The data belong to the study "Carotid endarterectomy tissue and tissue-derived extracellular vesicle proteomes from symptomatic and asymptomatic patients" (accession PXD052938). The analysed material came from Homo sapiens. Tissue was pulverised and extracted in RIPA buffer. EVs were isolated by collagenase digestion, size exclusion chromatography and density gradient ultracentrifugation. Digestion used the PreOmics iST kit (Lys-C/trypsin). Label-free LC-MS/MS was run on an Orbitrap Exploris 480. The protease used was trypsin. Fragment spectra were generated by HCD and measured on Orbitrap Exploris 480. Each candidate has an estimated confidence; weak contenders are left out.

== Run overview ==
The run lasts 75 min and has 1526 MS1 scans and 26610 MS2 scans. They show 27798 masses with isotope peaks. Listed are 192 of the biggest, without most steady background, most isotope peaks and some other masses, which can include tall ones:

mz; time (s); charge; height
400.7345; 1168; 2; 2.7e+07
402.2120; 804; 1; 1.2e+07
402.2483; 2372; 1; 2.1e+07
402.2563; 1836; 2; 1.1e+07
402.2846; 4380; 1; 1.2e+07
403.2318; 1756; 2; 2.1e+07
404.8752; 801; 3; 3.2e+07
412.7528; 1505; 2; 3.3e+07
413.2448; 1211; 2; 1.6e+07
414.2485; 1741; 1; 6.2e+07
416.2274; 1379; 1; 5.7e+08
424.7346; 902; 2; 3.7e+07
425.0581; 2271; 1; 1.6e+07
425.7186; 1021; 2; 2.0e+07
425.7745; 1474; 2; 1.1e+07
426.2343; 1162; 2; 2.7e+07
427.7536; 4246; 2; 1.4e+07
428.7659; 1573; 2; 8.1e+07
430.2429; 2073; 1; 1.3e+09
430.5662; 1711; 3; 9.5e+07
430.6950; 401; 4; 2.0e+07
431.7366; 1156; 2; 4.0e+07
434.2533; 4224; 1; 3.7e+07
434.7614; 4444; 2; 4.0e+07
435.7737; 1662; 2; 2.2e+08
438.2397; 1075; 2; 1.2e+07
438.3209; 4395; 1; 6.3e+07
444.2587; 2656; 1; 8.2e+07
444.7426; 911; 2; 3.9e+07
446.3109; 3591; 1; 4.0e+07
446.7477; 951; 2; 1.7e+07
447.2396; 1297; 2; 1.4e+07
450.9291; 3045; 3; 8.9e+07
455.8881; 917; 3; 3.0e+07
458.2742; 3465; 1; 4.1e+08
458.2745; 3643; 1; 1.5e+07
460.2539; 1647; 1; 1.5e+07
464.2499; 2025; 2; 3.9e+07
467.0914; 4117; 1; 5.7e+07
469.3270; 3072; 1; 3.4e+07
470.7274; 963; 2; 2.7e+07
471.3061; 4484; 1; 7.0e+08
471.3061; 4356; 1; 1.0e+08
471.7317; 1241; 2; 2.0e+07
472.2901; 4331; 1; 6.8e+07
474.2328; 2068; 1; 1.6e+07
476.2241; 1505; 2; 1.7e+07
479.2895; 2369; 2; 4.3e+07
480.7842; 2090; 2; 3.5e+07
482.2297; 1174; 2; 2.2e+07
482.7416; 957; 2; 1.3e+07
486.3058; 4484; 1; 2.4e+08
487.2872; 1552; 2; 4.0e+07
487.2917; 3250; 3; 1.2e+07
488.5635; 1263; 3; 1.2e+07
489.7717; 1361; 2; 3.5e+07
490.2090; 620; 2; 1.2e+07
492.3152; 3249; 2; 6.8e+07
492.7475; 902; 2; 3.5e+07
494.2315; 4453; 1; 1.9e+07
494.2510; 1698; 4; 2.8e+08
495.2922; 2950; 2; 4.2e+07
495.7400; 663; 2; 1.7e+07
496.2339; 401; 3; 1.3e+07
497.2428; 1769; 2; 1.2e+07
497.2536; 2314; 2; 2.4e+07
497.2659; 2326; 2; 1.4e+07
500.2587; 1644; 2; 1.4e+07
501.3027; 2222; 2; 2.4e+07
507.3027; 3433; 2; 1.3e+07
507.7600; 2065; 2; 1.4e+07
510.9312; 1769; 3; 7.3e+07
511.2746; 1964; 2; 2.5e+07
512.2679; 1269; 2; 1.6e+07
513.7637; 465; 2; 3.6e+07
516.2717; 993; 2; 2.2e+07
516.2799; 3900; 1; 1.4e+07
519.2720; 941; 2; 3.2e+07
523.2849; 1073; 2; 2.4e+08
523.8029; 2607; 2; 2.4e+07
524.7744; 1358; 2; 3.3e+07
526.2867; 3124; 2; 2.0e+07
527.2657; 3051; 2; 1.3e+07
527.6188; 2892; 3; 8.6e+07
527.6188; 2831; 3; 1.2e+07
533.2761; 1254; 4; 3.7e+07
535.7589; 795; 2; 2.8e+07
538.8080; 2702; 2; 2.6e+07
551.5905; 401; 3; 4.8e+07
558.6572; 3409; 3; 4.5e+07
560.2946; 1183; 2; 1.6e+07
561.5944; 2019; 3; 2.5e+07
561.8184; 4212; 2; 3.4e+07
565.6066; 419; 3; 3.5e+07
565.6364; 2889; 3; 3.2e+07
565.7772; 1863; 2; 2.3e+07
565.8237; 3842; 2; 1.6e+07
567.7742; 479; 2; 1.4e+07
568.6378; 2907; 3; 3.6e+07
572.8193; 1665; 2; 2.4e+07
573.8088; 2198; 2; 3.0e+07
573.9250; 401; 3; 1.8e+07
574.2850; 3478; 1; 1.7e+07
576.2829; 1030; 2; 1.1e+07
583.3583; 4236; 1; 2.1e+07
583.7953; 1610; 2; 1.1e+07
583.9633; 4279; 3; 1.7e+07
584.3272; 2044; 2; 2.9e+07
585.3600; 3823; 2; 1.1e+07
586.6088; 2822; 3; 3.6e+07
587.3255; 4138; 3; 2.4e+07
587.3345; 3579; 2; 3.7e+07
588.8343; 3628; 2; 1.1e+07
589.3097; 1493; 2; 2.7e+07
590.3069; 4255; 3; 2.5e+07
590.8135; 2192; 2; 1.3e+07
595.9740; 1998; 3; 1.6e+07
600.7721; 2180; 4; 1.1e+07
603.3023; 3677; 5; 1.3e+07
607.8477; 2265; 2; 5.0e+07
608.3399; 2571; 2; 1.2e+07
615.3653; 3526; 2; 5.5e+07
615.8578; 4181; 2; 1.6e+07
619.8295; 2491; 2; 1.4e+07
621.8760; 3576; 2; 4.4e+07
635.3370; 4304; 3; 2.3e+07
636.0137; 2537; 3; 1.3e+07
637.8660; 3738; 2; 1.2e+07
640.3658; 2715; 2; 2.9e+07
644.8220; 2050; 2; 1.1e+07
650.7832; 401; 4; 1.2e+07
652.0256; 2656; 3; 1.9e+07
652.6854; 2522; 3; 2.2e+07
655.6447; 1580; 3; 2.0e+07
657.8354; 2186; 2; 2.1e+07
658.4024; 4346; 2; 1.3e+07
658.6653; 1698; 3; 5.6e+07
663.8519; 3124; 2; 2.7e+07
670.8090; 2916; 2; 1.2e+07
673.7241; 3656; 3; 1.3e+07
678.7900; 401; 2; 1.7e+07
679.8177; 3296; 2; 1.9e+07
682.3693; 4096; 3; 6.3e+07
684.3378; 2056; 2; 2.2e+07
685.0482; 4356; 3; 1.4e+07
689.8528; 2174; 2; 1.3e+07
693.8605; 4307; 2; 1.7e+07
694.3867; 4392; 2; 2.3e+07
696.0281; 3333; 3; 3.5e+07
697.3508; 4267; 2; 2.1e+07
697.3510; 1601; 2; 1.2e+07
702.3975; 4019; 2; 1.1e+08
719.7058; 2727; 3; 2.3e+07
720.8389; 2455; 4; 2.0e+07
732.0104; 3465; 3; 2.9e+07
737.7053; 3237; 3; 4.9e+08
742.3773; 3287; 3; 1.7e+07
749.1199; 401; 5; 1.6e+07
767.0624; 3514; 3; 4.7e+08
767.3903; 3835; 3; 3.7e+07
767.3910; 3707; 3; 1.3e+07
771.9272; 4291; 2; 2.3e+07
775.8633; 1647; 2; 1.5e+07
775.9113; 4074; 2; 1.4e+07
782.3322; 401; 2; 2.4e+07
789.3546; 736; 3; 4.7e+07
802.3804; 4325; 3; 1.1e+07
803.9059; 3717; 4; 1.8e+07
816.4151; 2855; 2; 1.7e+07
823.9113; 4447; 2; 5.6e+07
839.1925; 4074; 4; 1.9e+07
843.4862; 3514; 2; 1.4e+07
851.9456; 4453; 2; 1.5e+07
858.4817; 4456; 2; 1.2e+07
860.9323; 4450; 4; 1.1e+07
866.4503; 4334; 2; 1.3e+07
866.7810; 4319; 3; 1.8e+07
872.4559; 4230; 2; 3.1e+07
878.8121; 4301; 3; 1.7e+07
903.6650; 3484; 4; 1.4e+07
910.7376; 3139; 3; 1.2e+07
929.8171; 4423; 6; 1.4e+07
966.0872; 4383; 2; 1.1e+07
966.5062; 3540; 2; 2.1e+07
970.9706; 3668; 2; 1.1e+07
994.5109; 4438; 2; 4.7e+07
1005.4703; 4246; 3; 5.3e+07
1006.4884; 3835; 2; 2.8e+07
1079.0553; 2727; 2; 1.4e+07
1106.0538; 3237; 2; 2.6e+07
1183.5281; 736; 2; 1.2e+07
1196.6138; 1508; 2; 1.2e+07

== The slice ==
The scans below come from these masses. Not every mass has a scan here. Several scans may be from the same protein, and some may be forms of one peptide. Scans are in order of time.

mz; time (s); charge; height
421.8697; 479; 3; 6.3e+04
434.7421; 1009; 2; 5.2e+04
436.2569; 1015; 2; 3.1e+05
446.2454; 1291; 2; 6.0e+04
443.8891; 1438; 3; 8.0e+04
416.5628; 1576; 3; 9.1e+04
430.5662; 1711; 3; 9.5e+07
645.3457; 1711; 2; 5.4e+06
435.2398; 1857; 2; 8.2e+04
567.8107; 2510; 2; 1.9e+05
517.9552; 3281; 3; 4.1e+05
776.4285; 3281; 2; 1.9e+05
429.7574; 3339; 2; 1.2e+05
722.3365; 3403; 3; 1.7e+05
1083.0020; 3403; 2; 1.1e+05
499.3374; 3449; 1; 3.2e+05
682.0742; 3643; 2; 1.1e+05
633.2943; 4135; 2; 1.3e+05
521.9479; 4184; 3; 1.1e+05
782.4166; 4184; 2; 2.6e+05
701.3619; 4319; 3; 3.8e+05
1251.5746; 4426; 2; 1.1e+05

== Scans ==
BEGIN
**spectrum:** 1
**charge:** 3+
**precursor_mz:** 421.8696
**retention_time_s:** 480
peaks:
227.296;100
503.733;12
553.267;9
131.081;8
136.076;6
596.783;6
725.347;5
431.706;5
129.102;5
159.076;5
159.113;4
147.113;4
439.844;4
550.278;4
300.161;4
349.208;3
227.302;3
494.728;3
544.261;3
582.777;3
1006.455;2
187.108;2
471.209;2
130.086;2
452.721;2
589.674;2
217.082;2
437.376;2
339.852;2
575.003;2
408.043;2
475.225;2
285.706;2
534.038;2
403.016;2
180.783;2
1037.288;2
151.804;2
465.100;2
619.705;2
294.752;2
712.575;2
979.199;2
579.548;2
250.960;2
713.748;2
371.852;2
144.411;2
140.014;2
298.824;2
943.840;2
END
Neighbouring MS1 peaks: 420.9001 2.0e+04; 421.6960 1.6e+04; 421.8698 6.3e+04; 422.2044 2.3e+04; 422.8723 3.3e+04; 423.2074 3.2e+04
Peak annotations: y1-H2O 129.102; y1-NH3 130.086; a2 131.081; y1 147.113; b2 159.076; y3 349.208; y7++ 431.706; y8++ 475.225; y9-H2O++ 494.728; y9++ 503.733; y10-H2O++ 544.261; y10++ 553.267; y11++ 596.783; y6 725.347; y9 1006.455
Possible sequences: {"ASVGSHNFDTTK": "almost certain, 99%"}

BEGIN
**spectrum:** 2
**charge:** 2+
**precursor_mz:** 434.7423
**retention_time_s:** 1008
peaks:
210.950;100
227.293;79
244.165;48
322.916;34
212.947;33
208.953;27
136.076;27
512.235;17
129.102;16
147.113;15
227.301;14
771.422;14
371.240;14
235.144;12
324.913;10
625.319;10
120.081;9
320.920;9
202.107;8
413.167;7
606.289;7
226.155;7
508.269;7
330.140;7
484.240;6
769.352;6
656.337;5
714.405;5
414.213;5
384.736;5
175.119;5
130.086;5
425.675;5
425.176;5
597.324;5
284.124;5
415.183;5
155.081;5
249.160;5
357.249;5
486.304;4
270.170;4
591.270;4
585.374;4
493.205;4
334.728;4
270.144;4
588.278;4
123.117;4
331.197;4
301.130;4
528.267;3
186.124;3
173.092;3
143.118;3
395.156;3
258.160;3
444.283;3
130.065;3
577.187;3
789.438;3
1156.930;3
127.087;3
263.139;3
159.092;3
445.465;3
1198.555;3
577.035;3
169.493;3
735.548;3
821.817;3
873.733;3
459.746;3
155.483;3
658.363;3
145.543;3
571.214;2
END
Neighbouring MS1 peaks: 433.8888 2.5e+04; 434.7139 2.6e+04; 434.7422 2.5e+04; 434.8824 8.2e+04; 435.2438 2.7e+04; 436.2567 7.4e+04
Peak annotations: a2 127.087; y1-H2O 129.102; y1-NH3 130.086; y1 147.113; b2 155.081; y2-H2O 226.155; y2 244.165; b3 284.124; y3 357.249; b4-H2O 395.156; b4 413.167; a5 484.240; b5 512.235; a6 597.324; b6 625.319; y6 714.405; y7 771.422
Possible sequences: {"PGEEVIPK": "almost certain, 99%"}

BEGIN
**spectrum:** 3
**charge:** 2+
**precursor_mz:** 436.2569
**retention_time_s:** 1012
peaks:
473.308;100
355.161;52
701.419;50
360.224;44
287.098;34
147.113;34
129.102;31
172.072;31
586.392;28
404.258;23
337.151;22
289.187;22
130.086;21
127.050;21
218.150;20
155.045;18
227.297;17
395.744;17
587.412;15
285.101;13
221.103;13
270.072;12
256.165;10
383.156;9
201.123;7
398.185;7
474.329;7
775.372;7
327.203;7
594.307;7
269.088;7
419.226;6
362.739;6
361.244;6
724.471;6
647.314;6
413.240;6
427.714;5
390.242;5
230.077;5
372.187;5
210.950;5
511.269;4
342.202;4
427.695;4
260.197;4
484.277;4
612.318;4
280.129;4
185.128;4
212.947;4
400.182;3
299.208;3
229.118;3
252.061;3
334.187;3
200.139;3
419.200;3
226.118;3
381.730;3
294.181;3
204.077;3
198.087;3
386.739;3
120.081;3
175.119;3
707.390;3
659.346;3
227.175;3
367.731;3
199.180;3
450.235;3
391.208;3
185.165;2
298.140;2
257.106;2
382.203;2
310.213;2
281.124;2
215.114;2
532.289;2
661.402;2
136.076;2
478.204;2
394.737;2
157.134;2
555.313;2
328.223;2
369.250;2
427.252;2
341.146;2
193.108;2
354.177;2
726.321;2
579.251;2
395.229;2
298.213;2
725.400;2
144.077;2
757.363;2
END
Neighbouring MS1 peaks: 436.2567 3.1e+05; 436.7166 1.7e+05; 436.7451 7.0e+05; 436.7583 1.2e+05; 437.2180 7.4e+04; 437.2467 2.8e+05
Peak annotations: y1-H2O 129.102; y1-NH3 130.086; y1 147.113; b2-CH4SO 221.103; a2 257.106; y2 260.197; b2 285.101; b3-CH4SO 334.187; y3 361.244; y6++ 362.739; b3 398.185; p-CH4SO++ 404.258; p-H2O++ 427.252; y4 474.329; b4 511.269; y5 587.412; b5-H2O 594.307; b5 612.318; b6-CH4SO 661.402; b6-H2O 707.390; y6 724.471; b6 725.400
Possible sequences: {"M(+15.99)HLLTLK": "almost certain, 99%"}

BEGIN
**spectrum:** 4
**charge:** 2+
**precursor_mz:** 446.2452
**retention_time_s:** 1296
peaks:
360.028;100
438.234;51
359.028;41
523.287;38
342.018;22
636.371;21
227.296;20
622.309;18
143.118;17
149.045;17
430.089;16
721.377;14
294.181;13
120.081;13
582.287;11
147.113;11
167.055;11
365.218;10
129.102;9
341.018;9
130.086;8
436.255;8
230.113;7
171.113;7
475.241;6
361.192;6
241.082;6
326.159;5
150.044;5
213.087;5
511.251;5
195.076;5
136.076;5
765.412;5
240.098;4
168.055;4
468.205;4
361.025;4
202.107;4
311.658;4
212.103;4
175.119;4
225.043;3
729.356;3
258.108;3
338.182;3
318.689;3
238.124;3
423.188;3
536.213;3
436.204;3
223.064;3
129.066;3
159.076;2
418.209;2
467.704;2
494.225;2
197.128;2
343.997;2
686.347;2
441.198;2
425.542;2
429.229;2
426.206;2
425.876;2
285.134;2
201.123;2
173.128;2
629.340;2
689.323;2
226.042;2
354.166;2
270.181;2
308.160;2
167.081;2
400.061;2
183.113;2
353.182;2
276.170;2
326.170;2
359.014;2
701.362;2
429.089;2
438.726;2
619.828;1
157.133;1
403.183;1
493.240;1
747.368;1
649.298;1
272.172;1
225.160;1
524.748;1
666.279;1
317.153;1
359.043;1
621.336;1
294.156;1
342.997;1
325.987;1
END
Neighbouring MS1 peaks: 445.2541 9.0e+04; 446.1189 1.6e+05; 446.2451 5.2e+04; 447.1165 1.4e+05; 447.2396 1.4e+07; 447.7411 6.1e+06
Peak annotations: imm F 120.081; imm Y 136.076; a2 143.118; b2 171.113; y1 175.119; b3 270.181; y4++ 311.658; y2 338.182; y5++ 361.192; y3 475.241; y4 622.309; y5 721.377
Possible sequences: {"GIVFHYR": "highly likely, 90%"}
Probable second peptide in the scan: QEISAAFK [z=2] - y1 147.113; b2 258.108; y2 294.181; y3 365.218; y4 436.255; y5 523.287; y6 636.371; b7 747.368; y7 765.412

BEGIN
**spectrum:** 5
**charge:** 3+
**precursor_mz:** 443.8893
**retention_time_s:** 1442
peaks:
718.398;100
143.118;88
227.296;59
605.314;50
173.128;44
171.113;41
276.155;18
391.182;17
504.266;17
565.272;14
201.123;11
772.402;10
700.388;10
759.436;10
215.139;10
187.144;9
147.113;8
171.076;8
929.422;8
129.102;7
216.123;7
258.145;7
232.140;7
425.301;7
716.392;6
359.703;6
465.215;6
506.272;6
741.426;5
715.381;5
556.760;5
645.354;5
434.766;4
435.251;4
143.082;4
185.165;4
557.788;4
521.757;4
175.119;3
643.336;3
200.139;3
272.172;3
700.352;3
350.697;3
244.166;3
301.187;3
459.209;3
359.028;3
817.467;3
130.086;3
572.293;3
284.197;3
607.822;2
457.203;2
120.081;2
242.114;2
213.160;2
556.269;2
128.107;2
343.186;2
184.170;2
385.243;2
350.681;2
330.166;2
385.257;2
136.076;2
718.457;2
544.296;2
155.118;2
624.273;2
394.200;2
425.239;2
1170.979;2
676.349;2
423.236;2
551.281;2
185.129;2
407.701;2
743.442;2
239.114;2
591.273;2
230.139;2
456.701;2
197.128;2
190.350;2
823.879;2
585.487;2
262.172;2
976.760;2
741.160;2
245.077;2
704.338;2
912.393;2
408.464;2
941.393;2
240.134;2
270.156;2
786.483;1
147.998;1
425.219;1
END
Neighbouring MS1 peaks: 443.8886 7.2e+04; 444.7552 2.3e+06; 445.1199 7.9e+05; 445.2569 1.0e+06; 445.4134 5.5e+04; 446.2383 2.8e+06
Peak annotations: imm F 120.081; a2 173.128; y1 175.119; b2 201.123; y2 272.172; y6++ 350.681; y7++ 407.701; y8-NH3++ 456.701; y8++ 465.215; y4 506.272; y9++ 521.757; y10-H2O++ 556.269; y10-NH3++ 556.760; y10++ 565.272; y5 643.336; y6 700.352; y8-NH3 912.393; y8 929.422
Possible sequences: {"TVSLDNGHSFPR": "almost certain, 99%"}

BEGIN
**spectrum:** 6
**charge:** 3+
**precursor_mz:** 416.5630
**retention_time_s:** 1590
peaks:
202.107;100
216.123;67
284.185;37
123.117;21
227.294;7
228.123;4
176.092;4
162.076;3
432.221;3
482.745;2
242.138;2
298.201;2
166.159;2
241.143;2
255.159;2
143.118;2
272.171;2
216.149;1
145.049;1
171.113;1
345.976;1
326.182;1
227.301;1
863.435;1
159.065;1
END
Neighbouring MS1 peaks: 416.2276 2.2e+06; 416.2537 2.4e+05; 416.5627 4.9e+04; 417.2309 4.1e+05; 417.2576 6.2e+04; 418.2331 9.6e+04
Peak annotations: a2 143.118; b2 171.113; y2 272.171; y5++ 326.182; y7++ 432.221; y8++ 482.745; y7 863.435
Possible sequences: {"VAITPDHLEPR": "highly likely, 85%"}

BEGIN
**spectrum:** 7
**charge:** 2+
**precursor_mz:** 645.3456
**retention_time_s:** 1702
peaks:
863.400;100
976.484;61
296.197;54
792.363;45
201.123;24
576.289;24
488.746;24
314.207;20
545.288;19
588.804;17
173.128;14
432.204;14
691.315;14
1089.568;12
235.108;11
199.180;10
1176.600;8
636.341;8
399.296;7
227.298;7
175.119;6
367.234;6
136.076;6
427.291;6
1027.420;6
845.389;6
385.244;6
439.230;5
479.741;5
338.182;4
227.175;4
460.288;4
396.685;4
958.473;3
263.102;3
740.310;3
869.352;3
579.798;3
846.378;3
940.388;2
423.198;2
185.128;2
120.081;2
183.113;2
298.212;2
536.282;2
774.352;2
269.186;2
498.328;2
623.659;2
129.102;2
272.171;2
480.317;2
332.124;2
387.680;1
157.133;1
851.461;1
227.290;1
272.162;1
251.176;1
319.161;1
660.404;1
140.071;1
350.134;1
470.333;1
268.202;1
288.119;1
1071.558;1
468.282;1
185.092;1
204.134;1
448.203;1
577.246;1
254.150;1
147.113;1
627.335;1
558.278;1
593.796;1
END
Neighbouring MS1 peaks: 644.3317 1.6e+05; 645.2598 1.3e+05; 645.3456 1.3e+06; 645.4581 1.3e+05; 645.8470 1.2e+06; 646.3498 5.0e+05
Peak annotations: imm Y 136.076; internal-IA-CO 157.133; a2 173.128; y1 175.119; b2-H2O 183.113; internal-IA 185.128; internal-II-CO 199.180; b2 201.123; internal-II 227.175; internal-ATD 288.119; b3-H2O 296.197; internal-IIA 298.212; b3 314.207; y2 338.182; internal-SIIA 385.244; y6-H2O++ 387.680; y6++ 396.685; a4 399.296; y7-H2O++ 423.198; b4 427.291; y7++ 432.204; y3 439.230; a5 470.333; y8-H2O++ 479.741; b5-H2O 480.317; y8++ 488.746; b5 498.328; y9-H2O++ 536.282; y9++ 545.288; y4-H2O 558.278; y4 576.289; y10-H2O++ 579.798; y10++ 588.804; p-H2O++ 636.341; y5 691.315; y6-H2O 774.352; y6 792.363; y7-H2O 845.389; y7-NH3 846.378; b8 851.461; y7 863.400; y8-H2O 958.473; y8 976.484; y9-H2O 1071.558; y9 1089.568; y10 1176.600
Possible sequences: {"LSIIATDHTYR": "almost certain, 99%"}
Probable second peptide in the scan: DFSAEYEEDGK [z=2] - y1 147.113; y2 204.134; b2 263.102; y3 319.161; b3 350.134; y4 448.203; y5 577.246; y6 740.310; y7 869.352; y8 940.388; y9 1027.420

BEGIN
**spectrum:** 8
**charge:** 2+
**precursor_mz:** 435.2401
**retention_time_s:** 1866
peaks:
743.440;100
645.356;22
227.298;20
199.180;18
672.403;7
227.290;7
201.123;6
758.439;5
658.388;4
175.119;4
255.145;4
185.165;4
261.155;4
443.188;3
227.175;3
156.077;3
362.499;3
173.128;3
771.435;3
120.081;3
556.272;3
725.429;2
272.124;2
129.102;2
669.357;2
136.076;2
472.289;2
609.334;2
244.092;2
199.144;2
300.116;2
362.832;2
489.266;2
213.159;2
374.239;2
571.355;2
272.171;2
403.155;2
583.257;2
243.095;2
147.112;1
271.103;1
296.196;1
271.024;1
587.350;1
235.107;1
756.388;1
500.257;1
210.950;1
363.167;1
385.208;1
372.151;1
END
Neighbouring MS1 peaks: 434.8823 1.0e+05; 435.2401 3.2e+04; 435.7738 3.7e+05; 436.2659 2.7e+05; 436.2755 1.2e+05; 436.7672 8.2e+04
Compared with scan 7, the neutral mass is about 420.21 Da lighter. Recurring here: scan 7's b2. Shifted by that mass: that scan's y4 to 156.077 (y1 here), y5 to 271.103 (y2 here), y6 to 372.151 (y3 here), y7 to 443.188 (y4 here), y8 to 556.272 (y5 here).
Peak annotations: y1 156.077; a2 173.128; b2 201.123; y2 271.103; b3-H2O 296.196; y3 372.151; y4 443.188; y5 556.272; y6 669.357; y7 756.388
Possible sequences: {"LSIIATDH": "highly likely, 90%"}

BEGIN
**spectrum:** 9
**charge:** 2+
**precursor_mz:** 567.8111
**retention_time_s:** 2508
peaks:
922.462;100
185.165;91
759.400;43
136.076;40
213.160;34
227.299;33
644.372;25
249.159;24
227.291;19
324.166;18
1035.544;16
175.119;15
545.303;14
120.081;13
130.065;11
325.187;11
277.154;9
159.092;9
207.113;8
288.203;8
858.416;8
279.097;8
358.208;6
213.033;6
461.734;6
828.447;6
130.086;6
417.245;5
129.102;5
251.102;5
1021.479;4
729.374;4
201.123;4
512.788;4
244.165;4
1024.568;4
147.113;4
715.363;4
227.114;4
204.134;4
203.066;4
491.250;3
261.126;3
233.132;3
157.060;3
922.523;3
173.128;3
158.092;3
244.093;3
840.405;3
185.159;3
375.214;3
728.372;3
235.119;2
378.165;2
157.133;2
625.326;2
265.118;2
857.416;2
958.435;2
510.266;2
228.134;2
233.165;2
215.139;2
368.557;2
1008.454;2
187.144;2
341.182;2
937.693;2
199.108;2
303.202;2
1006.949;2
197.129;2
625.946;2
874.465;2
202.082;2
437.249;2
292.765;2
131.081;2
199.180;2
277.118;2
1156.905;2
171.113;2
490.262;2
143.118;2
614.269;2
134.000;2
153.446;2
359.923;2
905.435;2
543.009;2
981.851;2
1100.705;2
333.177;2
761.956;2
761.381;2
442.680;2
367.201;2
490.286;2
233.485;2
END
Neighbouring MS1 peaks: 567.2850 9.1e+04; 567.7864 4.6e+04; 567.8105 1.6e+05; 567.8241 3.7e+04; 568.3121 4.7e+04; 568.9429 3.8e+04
Peak annotations: imm Y 136.076; y1-NH3 158.092; y1 175.119; a2 185.165; b2 213.160; internal-VQ 228.134; internal-LY-CO 249.159; internal-YD-CO 251.102; internal-LY 277.154; internal-YD 279.097; y2 288.203; b3-H2O 358.208; internal-YDV 378.165; y3 417.245; y7++ 461.734; b4 491.250; y4 545.303; y5 644.372; y6 759.400; y7-NH3 905.435; y7 922.462; y8 1035.544
Possible sequences: {"VLYDVQELR": "almost certain, 99%"}

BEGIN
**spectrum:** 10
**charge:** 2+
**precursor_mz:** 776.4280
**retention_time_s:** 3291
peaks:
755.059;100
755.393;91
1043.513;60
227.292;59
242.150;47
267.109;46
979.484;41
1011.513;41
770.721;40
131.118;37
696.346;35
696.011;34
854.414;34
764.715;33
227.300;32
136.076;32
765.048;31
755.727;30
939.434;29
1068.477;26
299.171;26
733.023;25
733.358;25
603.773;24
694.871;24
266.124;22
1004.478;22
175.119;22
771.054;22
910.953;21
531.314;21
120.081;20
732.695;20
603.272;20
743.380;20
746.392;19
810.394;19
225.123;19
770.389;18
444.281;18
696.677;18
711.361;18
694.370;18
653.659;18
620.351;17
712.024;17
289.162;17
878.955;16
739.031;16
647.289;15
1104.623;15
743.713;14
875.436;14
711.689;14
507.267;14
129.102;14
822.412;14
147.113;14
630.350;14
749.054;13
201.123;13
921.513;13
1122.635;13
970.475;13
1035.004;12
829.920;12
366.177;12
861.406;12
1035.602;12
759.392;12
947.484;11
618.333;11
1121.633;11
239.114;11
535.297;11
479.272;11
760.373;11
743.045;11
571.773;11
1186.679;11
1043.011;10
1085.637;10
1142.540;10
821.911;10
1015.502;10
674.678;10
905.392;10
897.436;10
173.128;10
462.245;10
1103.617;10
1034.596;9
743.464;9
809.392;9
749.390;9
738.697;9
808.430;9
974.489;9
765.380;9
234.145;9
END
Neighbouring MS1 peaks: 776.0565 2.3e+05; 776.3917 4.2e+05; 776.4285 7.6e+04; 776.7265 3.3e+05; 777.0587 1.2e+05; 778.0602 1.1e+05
Peak annotations: y1-H2O 129.102; y1 147.113; y2 234.145; a2 239.114; b2 267.109; b3 366.177; y4 444.281; y5 531.314; b13-H2O++ 694.370; b13-H2O++ iso1 694.871; y7 743.464; b7 809.392; y10 1085.637; y11 1186.679
Possible sequences: {"HEVTGWVLVSPLSK": "highly likely, 90%"}
Probable second peptide in the scan: LQGAHLTSILSHEEQM(+15.99)FVNR [z=3] - y1 175.119; b2 242.150; y2 289.162; b3 299.171; b5 507.267; y4 535.297; b6 620.351; b8 808.430; y6 810.394; b9 921.513; y7 939.434; b10 1034.596; y8 1068.477; b11 1121.633

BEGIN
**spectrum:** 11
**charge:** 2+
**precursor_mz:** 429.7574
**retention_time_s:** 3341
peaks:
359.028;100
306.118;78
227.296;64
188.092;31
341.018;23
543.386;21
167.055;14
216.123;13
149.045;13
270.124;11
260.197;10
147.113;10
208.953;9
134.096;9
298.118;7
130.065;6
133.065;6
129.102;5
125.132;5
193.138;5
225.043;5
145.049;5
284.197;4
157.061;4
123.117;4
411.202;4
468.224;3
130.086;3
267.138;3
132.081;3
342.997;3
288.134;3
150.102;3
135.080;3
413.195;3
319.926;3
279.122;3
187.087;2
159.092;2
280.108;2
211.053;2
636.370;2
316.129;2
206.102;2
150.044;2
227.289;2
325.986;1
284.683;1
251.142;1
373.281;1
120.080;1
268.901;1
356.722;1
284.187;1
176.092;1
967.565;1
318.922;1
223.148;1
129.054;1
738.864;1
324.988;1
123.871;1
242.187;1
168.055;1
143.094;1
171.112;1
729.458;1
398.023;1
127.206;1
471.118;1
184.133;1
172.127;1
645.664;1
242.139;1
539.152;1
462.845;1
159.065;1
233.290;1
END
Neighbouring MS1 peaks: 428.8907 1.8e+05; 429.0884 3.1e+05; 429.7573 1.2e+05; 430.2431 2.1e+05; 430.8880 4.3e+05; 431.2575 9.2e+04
Peak annotations: y1-H2O 129.102; y1-NH3 130.086; y1 147.113; imm W 159.092; y2-H2O 242.187; y2 260.197; a2 288.134; b2-H2O 298.118; b2 316.129; y6-NH3++ 356.722; y3 373.281; b3-H2O 411.202; b4-H2O 468.224; y5 543.386; y6 729.458
Possible sequences: {"EWLGLIK": "highly likely, 85%"}

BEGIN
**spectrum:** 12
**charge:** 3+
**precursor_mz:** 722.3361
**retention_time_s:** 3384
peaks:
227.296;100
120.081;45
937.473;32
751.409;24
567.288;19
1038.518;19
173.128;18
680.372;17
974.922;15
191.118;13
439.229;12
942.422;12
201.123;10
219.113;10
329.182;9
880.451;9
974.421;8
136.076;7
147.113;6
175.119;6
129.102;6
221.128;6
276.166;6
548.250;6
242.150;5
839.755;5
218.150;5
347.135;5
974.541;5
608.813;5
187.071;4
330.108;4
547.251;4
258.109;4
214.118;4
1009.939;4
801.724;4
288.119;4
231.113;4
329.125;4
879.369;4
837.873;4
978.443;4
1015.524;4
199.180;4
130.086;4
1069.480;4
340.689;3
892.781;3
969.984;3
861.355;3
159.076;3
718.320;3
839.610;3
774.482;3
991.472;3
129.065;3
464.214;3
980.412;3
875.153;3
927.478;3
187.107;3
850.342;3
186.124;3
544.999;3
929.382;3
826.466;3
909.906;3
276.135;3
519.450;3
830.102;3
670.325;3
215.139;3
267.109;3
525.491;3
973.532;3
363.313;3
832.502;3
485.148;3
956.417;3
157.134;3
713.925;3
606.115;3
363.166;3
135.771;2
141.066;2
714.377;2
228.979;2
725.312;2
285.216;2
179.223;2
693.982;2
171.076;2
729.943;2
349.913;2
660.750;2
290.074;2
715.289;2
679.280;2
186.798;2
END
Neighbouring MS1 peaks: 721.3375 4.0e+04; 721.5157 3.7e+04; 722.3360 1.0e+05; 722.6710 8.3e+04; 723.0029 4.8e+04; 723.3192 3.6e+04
Peak annotations: imm F 120.081; imm Y 136.076; a2 173.128; y1 175.119; b2 201.123; internal-GEA 258.109; y2 276.166; internal-TGE 288.119; b3 329.182; y5++ 340.689; internal-GGTF 363.166; y3 439.229; b4 547.251; y4 567.288; y5 680.372; y6 751.409; b8-H2O 861.355; b8 879.369; y7 880.451; y16-H2O++ 909.906; y8 937.473; y17-NH3++ 974.421; y17-NH3++ iso1 974.922; b9 980.412; y9 1038.518
Possible sequences: {"SLQW(+31.99)M(+15.99)AGGTFTGEALQYTR": "highly likely, 90%"}

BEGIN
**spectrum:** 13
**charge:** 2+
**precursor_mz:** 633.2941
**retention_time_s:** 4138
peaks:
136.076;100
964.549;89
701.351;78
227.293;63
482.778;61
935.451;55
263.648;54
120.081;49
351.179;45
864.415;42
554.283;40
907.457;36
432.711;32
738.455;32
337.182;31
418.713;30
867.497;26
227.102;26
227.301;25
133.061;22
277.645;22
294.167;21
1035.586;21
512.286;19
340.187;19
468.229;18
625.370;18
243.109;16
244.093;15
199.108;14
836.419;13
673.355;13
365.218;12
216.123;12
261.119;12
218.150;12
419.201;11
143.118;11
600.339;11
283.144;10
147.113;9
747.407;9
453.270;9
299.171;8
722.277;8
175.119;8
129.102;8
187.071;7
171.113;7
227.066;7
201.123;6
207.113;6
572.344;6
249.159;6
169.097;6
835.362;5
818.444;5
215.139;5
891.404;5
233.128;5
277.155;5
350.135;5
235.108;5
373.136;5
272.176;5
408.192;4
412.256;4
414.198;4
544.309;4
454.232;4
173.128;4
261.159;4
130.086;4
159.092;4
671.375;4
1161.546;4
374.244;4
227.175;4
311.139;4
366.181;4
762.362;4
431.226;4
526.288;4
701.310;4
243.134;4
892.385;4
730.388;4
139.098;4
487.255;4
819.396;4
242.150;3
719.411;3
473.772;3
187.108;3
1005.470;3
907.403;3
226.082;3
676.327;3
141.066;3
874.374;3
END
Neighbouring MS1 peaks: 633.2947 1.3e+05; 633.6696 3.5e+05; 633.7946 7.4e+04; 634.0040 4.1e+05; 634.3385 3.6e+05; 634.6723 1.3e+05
Peak annotations: y1 133.061; imm Y 136.076; imm W 159.092; b2 187.071; b3-H2O 226.082; y2-H2O 243.109; b3 244.093; y2 261.119; b4 373.136; y4-NH3 414.198; y4 431.226; y5 544.309; b6 722.277; y6 730.388; b7 835.362; b8-H2O 874.374; b8 892.385; b9 1005.470
Possible sequences: {"ADGEYWLGLQN": "highly likely, 90%"}

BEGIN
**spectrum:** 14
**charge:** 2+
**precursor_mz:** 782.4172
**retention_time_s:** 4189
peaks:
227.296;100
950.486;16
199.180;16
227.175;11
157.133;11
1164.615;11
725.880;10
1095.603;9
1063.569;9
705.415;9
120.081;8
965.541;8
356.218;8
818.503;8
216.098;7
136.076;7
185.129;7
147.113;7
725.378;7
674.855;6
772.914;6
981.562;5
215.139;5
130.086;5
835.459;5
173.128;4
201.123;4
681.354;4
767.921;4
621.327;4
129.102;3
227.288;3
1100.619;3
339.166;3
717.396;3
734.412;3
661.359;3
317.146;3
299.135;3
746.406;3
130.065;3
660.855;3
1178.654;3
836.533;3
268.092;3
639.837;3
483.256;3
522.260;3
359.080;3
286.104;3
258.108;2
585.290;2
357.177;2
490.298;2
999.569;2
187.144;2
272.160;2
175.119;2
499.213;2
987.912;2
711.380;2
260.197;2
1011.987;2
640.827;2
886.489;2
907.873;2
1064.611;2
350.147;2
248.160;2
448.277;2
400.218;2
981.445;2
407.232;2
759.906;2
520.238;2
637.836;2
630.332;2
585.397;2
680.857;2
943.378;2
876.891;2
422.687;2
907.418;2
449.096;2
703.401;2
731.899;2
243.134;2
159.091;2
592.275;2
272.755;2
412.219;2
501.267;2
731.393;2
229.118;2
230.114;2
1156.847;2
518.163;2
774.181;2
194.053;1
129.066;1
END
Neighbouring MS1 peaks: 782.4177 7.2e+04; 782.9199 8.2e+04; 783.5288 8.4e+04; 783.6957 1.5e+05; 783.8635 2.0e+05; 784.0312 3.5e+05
Peak annotations: y1-H2O 129.102; y1-NH3 130.086; y1 147.113; a2 157.133; b2 185.129; y2 260.197; b3 272.160; internal-SQT-H2O 299.135; internal-SQT 317.146; b4 400.218; y3 407.232; b5-H2O 483.256; b5 501.267; y4 522.260; y5 621.327; y11-H2O++ 637.836; y12-H2O++ 681.354; y6 734.412; y7 835.459; y8-CH4SO 886.489; y8 950.486; y9-CH4SO 999.569; y9 1063.569; y10-CH4SO 1100.619; y10 1164.615
Possible sequences: {"AISQTIDTIVDM(+15.99)IK": "almost certain, 99%"}

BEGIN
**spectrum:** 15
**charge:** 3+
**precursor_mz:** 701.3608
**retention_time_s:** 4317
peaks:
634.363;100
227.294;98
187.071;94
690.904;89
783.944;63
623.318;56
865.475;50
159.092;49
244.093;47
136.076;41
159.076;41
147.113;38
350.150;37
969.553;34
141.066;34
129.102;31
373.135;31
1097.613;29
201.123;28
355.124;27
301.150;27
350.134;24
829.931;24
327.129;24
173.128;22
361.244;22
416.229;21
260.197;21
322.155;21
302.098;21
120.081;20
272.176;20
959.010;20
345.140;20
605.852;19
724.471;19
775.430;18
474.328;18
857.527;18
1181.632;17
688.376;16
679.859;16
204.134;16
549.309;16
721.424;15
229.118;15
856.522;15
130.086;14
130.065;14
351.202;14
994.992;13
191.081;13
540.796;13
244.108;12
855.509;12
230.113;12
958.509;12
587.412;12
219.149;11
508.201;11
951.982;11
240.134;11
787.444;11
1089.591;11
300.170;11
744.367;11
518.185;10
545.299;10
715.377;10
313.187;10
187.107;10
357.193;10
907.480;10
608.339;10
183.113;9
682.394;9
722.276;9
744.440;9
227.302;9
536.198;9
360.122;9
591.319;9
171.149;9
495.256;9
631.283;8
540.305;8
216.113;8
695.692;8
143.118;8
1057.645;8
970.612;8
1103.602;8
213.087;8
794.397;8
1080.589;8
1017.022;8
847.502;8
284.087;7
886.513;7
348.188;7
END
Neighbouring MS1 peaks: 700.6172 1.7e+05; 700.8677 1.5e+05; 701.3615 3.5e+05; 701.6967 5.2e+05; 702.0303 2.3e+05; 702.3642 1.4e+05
Relative to scan 13, the neutral mass is about 836.49 Da heavier. Shared peaks include scan 13's b2, b3, b4 and b6. Moved by the same mass: that scan's y1 to 969.553 (y8 here), y2 to 1097.613 (y9 here).
Peak annotations: y1-H2O 129.102; y1-NH3 130.086; imm Y 136.076; y1 147.113; a2 159.076; imm W 159.092; b2 187.071; b3 244.093; y2 260.197; internal-WL-CO 272.176; internal-DGE-H2O 284.087; internal-WL 300.170; internal-DGE 302.098; internal-YW-CO 322.155; a4 345.140; internal-GEY 350.134; internal-YW 350.150; b4-H2O 355.124; internal-WLG 357.193; y3 361.244; b4 373.135; y4 474.328; a5 508.201; b5-H2O 518.185; b5 536.198; y9-H2O++ 540.305; y9-NH3++ 540.796; y9++ 549.309; y5 587.412; y10++ 605.852; y11++ 634.363; y12-NH3++ 682.394; y12++ 690.904; p-NH3+++ 695.692; b6 722.276; y6 724.471; y13-NH3++ 775.430; y13++ 783.944; y7 855.509; y14++ 865.475; y16++ 958.509; y16++ iso1 959.010; y8 969.553; y9-NH3 1080.589; y9 1097.613
Possible sequences: {"ADGEYWLGLQNMHLLTLK": "almost certain, 99%"}

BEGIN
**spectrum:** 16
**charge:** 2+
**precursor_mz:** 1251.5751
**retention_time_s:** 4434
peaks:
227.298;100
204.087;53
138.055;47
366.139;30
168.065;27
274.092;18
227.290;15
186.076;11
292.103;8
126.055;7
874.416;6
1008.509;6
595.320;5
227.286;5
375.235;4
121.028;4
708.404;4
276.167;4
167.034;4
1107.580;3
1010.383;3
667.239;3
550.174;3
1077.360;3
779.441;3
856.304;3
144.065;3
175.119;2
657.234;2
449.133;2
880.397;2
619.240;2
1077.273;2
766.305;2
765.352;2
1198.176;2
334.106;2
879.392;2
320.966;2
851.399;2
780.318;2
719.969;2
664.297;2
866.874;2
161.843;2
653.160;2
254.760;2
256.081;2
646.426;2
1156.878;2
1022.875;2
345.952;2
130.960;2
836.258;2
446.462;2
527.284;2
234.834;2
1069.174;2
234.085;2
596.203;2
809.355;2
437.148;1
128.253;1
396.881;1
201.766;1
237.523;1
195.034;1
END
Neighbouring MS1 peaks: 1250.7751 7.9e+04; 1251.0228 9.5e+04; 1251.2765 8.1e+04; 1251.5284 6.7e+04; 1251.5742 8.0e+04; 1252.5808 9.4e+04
Peak annotations: y1 175.119; y2 276.167; y3 375.235; y5 595.320; b6 619.240; y6 708.404; b7 766.305; y7 779.441; a8 851.399; b8 879.392; y9 1008.509; y10 1107.580
Possible sequences: {"AVDAM(+15.99)DFINDATDVNDALGYVTR": "highly likely, 90%"}

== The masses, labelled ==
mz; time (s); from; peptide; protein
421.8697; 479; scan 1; ASVGSHNFDTTK; COL6A1
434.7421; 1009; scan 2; PGEEVIPK; AKR1C1 (or a close relative)
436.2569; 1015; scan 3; M(+15.99)HLLTLK; MFAP4
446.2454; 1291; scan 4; GIVFHYR; ACAN
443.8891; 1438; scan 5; TVSLDNGHSFPR; SUSD2
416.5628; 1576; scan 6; VAITPDHLEPR; COL6A1
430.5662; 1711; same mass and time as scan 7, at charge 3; LSIIATDHTYR; COL6A1
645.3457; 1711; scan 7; LSIIATDHTYR; COL6A1
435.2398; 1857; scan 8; LSIIATDH; COL6A1
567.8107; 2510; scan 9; VLYDVQELR; ANXA4
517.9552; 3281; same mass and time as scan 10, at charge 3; HEVTGWVLVSPLSK; IGFBP7
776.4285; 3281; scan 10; HEVTGWVLVSPLSK; IGFBP7
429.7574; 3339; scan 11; EWLGLIK; SULF1
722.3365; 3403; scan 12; SLQW(+31.99)M(+15.99)AGGTFTGEALQYTR; COL6A1
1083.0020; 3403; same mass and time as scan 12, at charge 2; SLQW(+31.99)M(+15.99)AGGTFTGEALQYTR; COL6A1
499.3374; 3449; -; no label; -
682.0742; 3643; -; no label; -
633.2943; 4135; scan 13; ADGEYWLGLQN; MFAP4
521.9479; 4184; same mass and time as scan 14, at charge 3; AISQTIDTIVDM(+15.99)IK; COL6A1
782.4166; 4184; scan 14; AISQTIDTIVDM(+15.99)IK; COL6A1
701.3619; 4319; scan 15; ADGEYWLGLQNMHLLTLK; MFAP4
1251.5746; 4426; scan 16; AVDAM(+15.99)DFINDATDVNDALGYVTR; COL6A1

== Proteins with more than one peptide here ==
- Scans 1, 6, 7, 8, 12, 14 and 16: 7 peptides of Collagen alpha-1(VI) chain (COL6A1, P12109). These scans cover residues 189-210, 227-240, 693-711, 838-849 and 903-925 of its 1028 residues.
- Scans 3, 13 and 15: 3 peptides of Microfibril-associated glycoprotein 4 (MFAP4, P55083). These scans cover residues 106-123 of its 255 residues.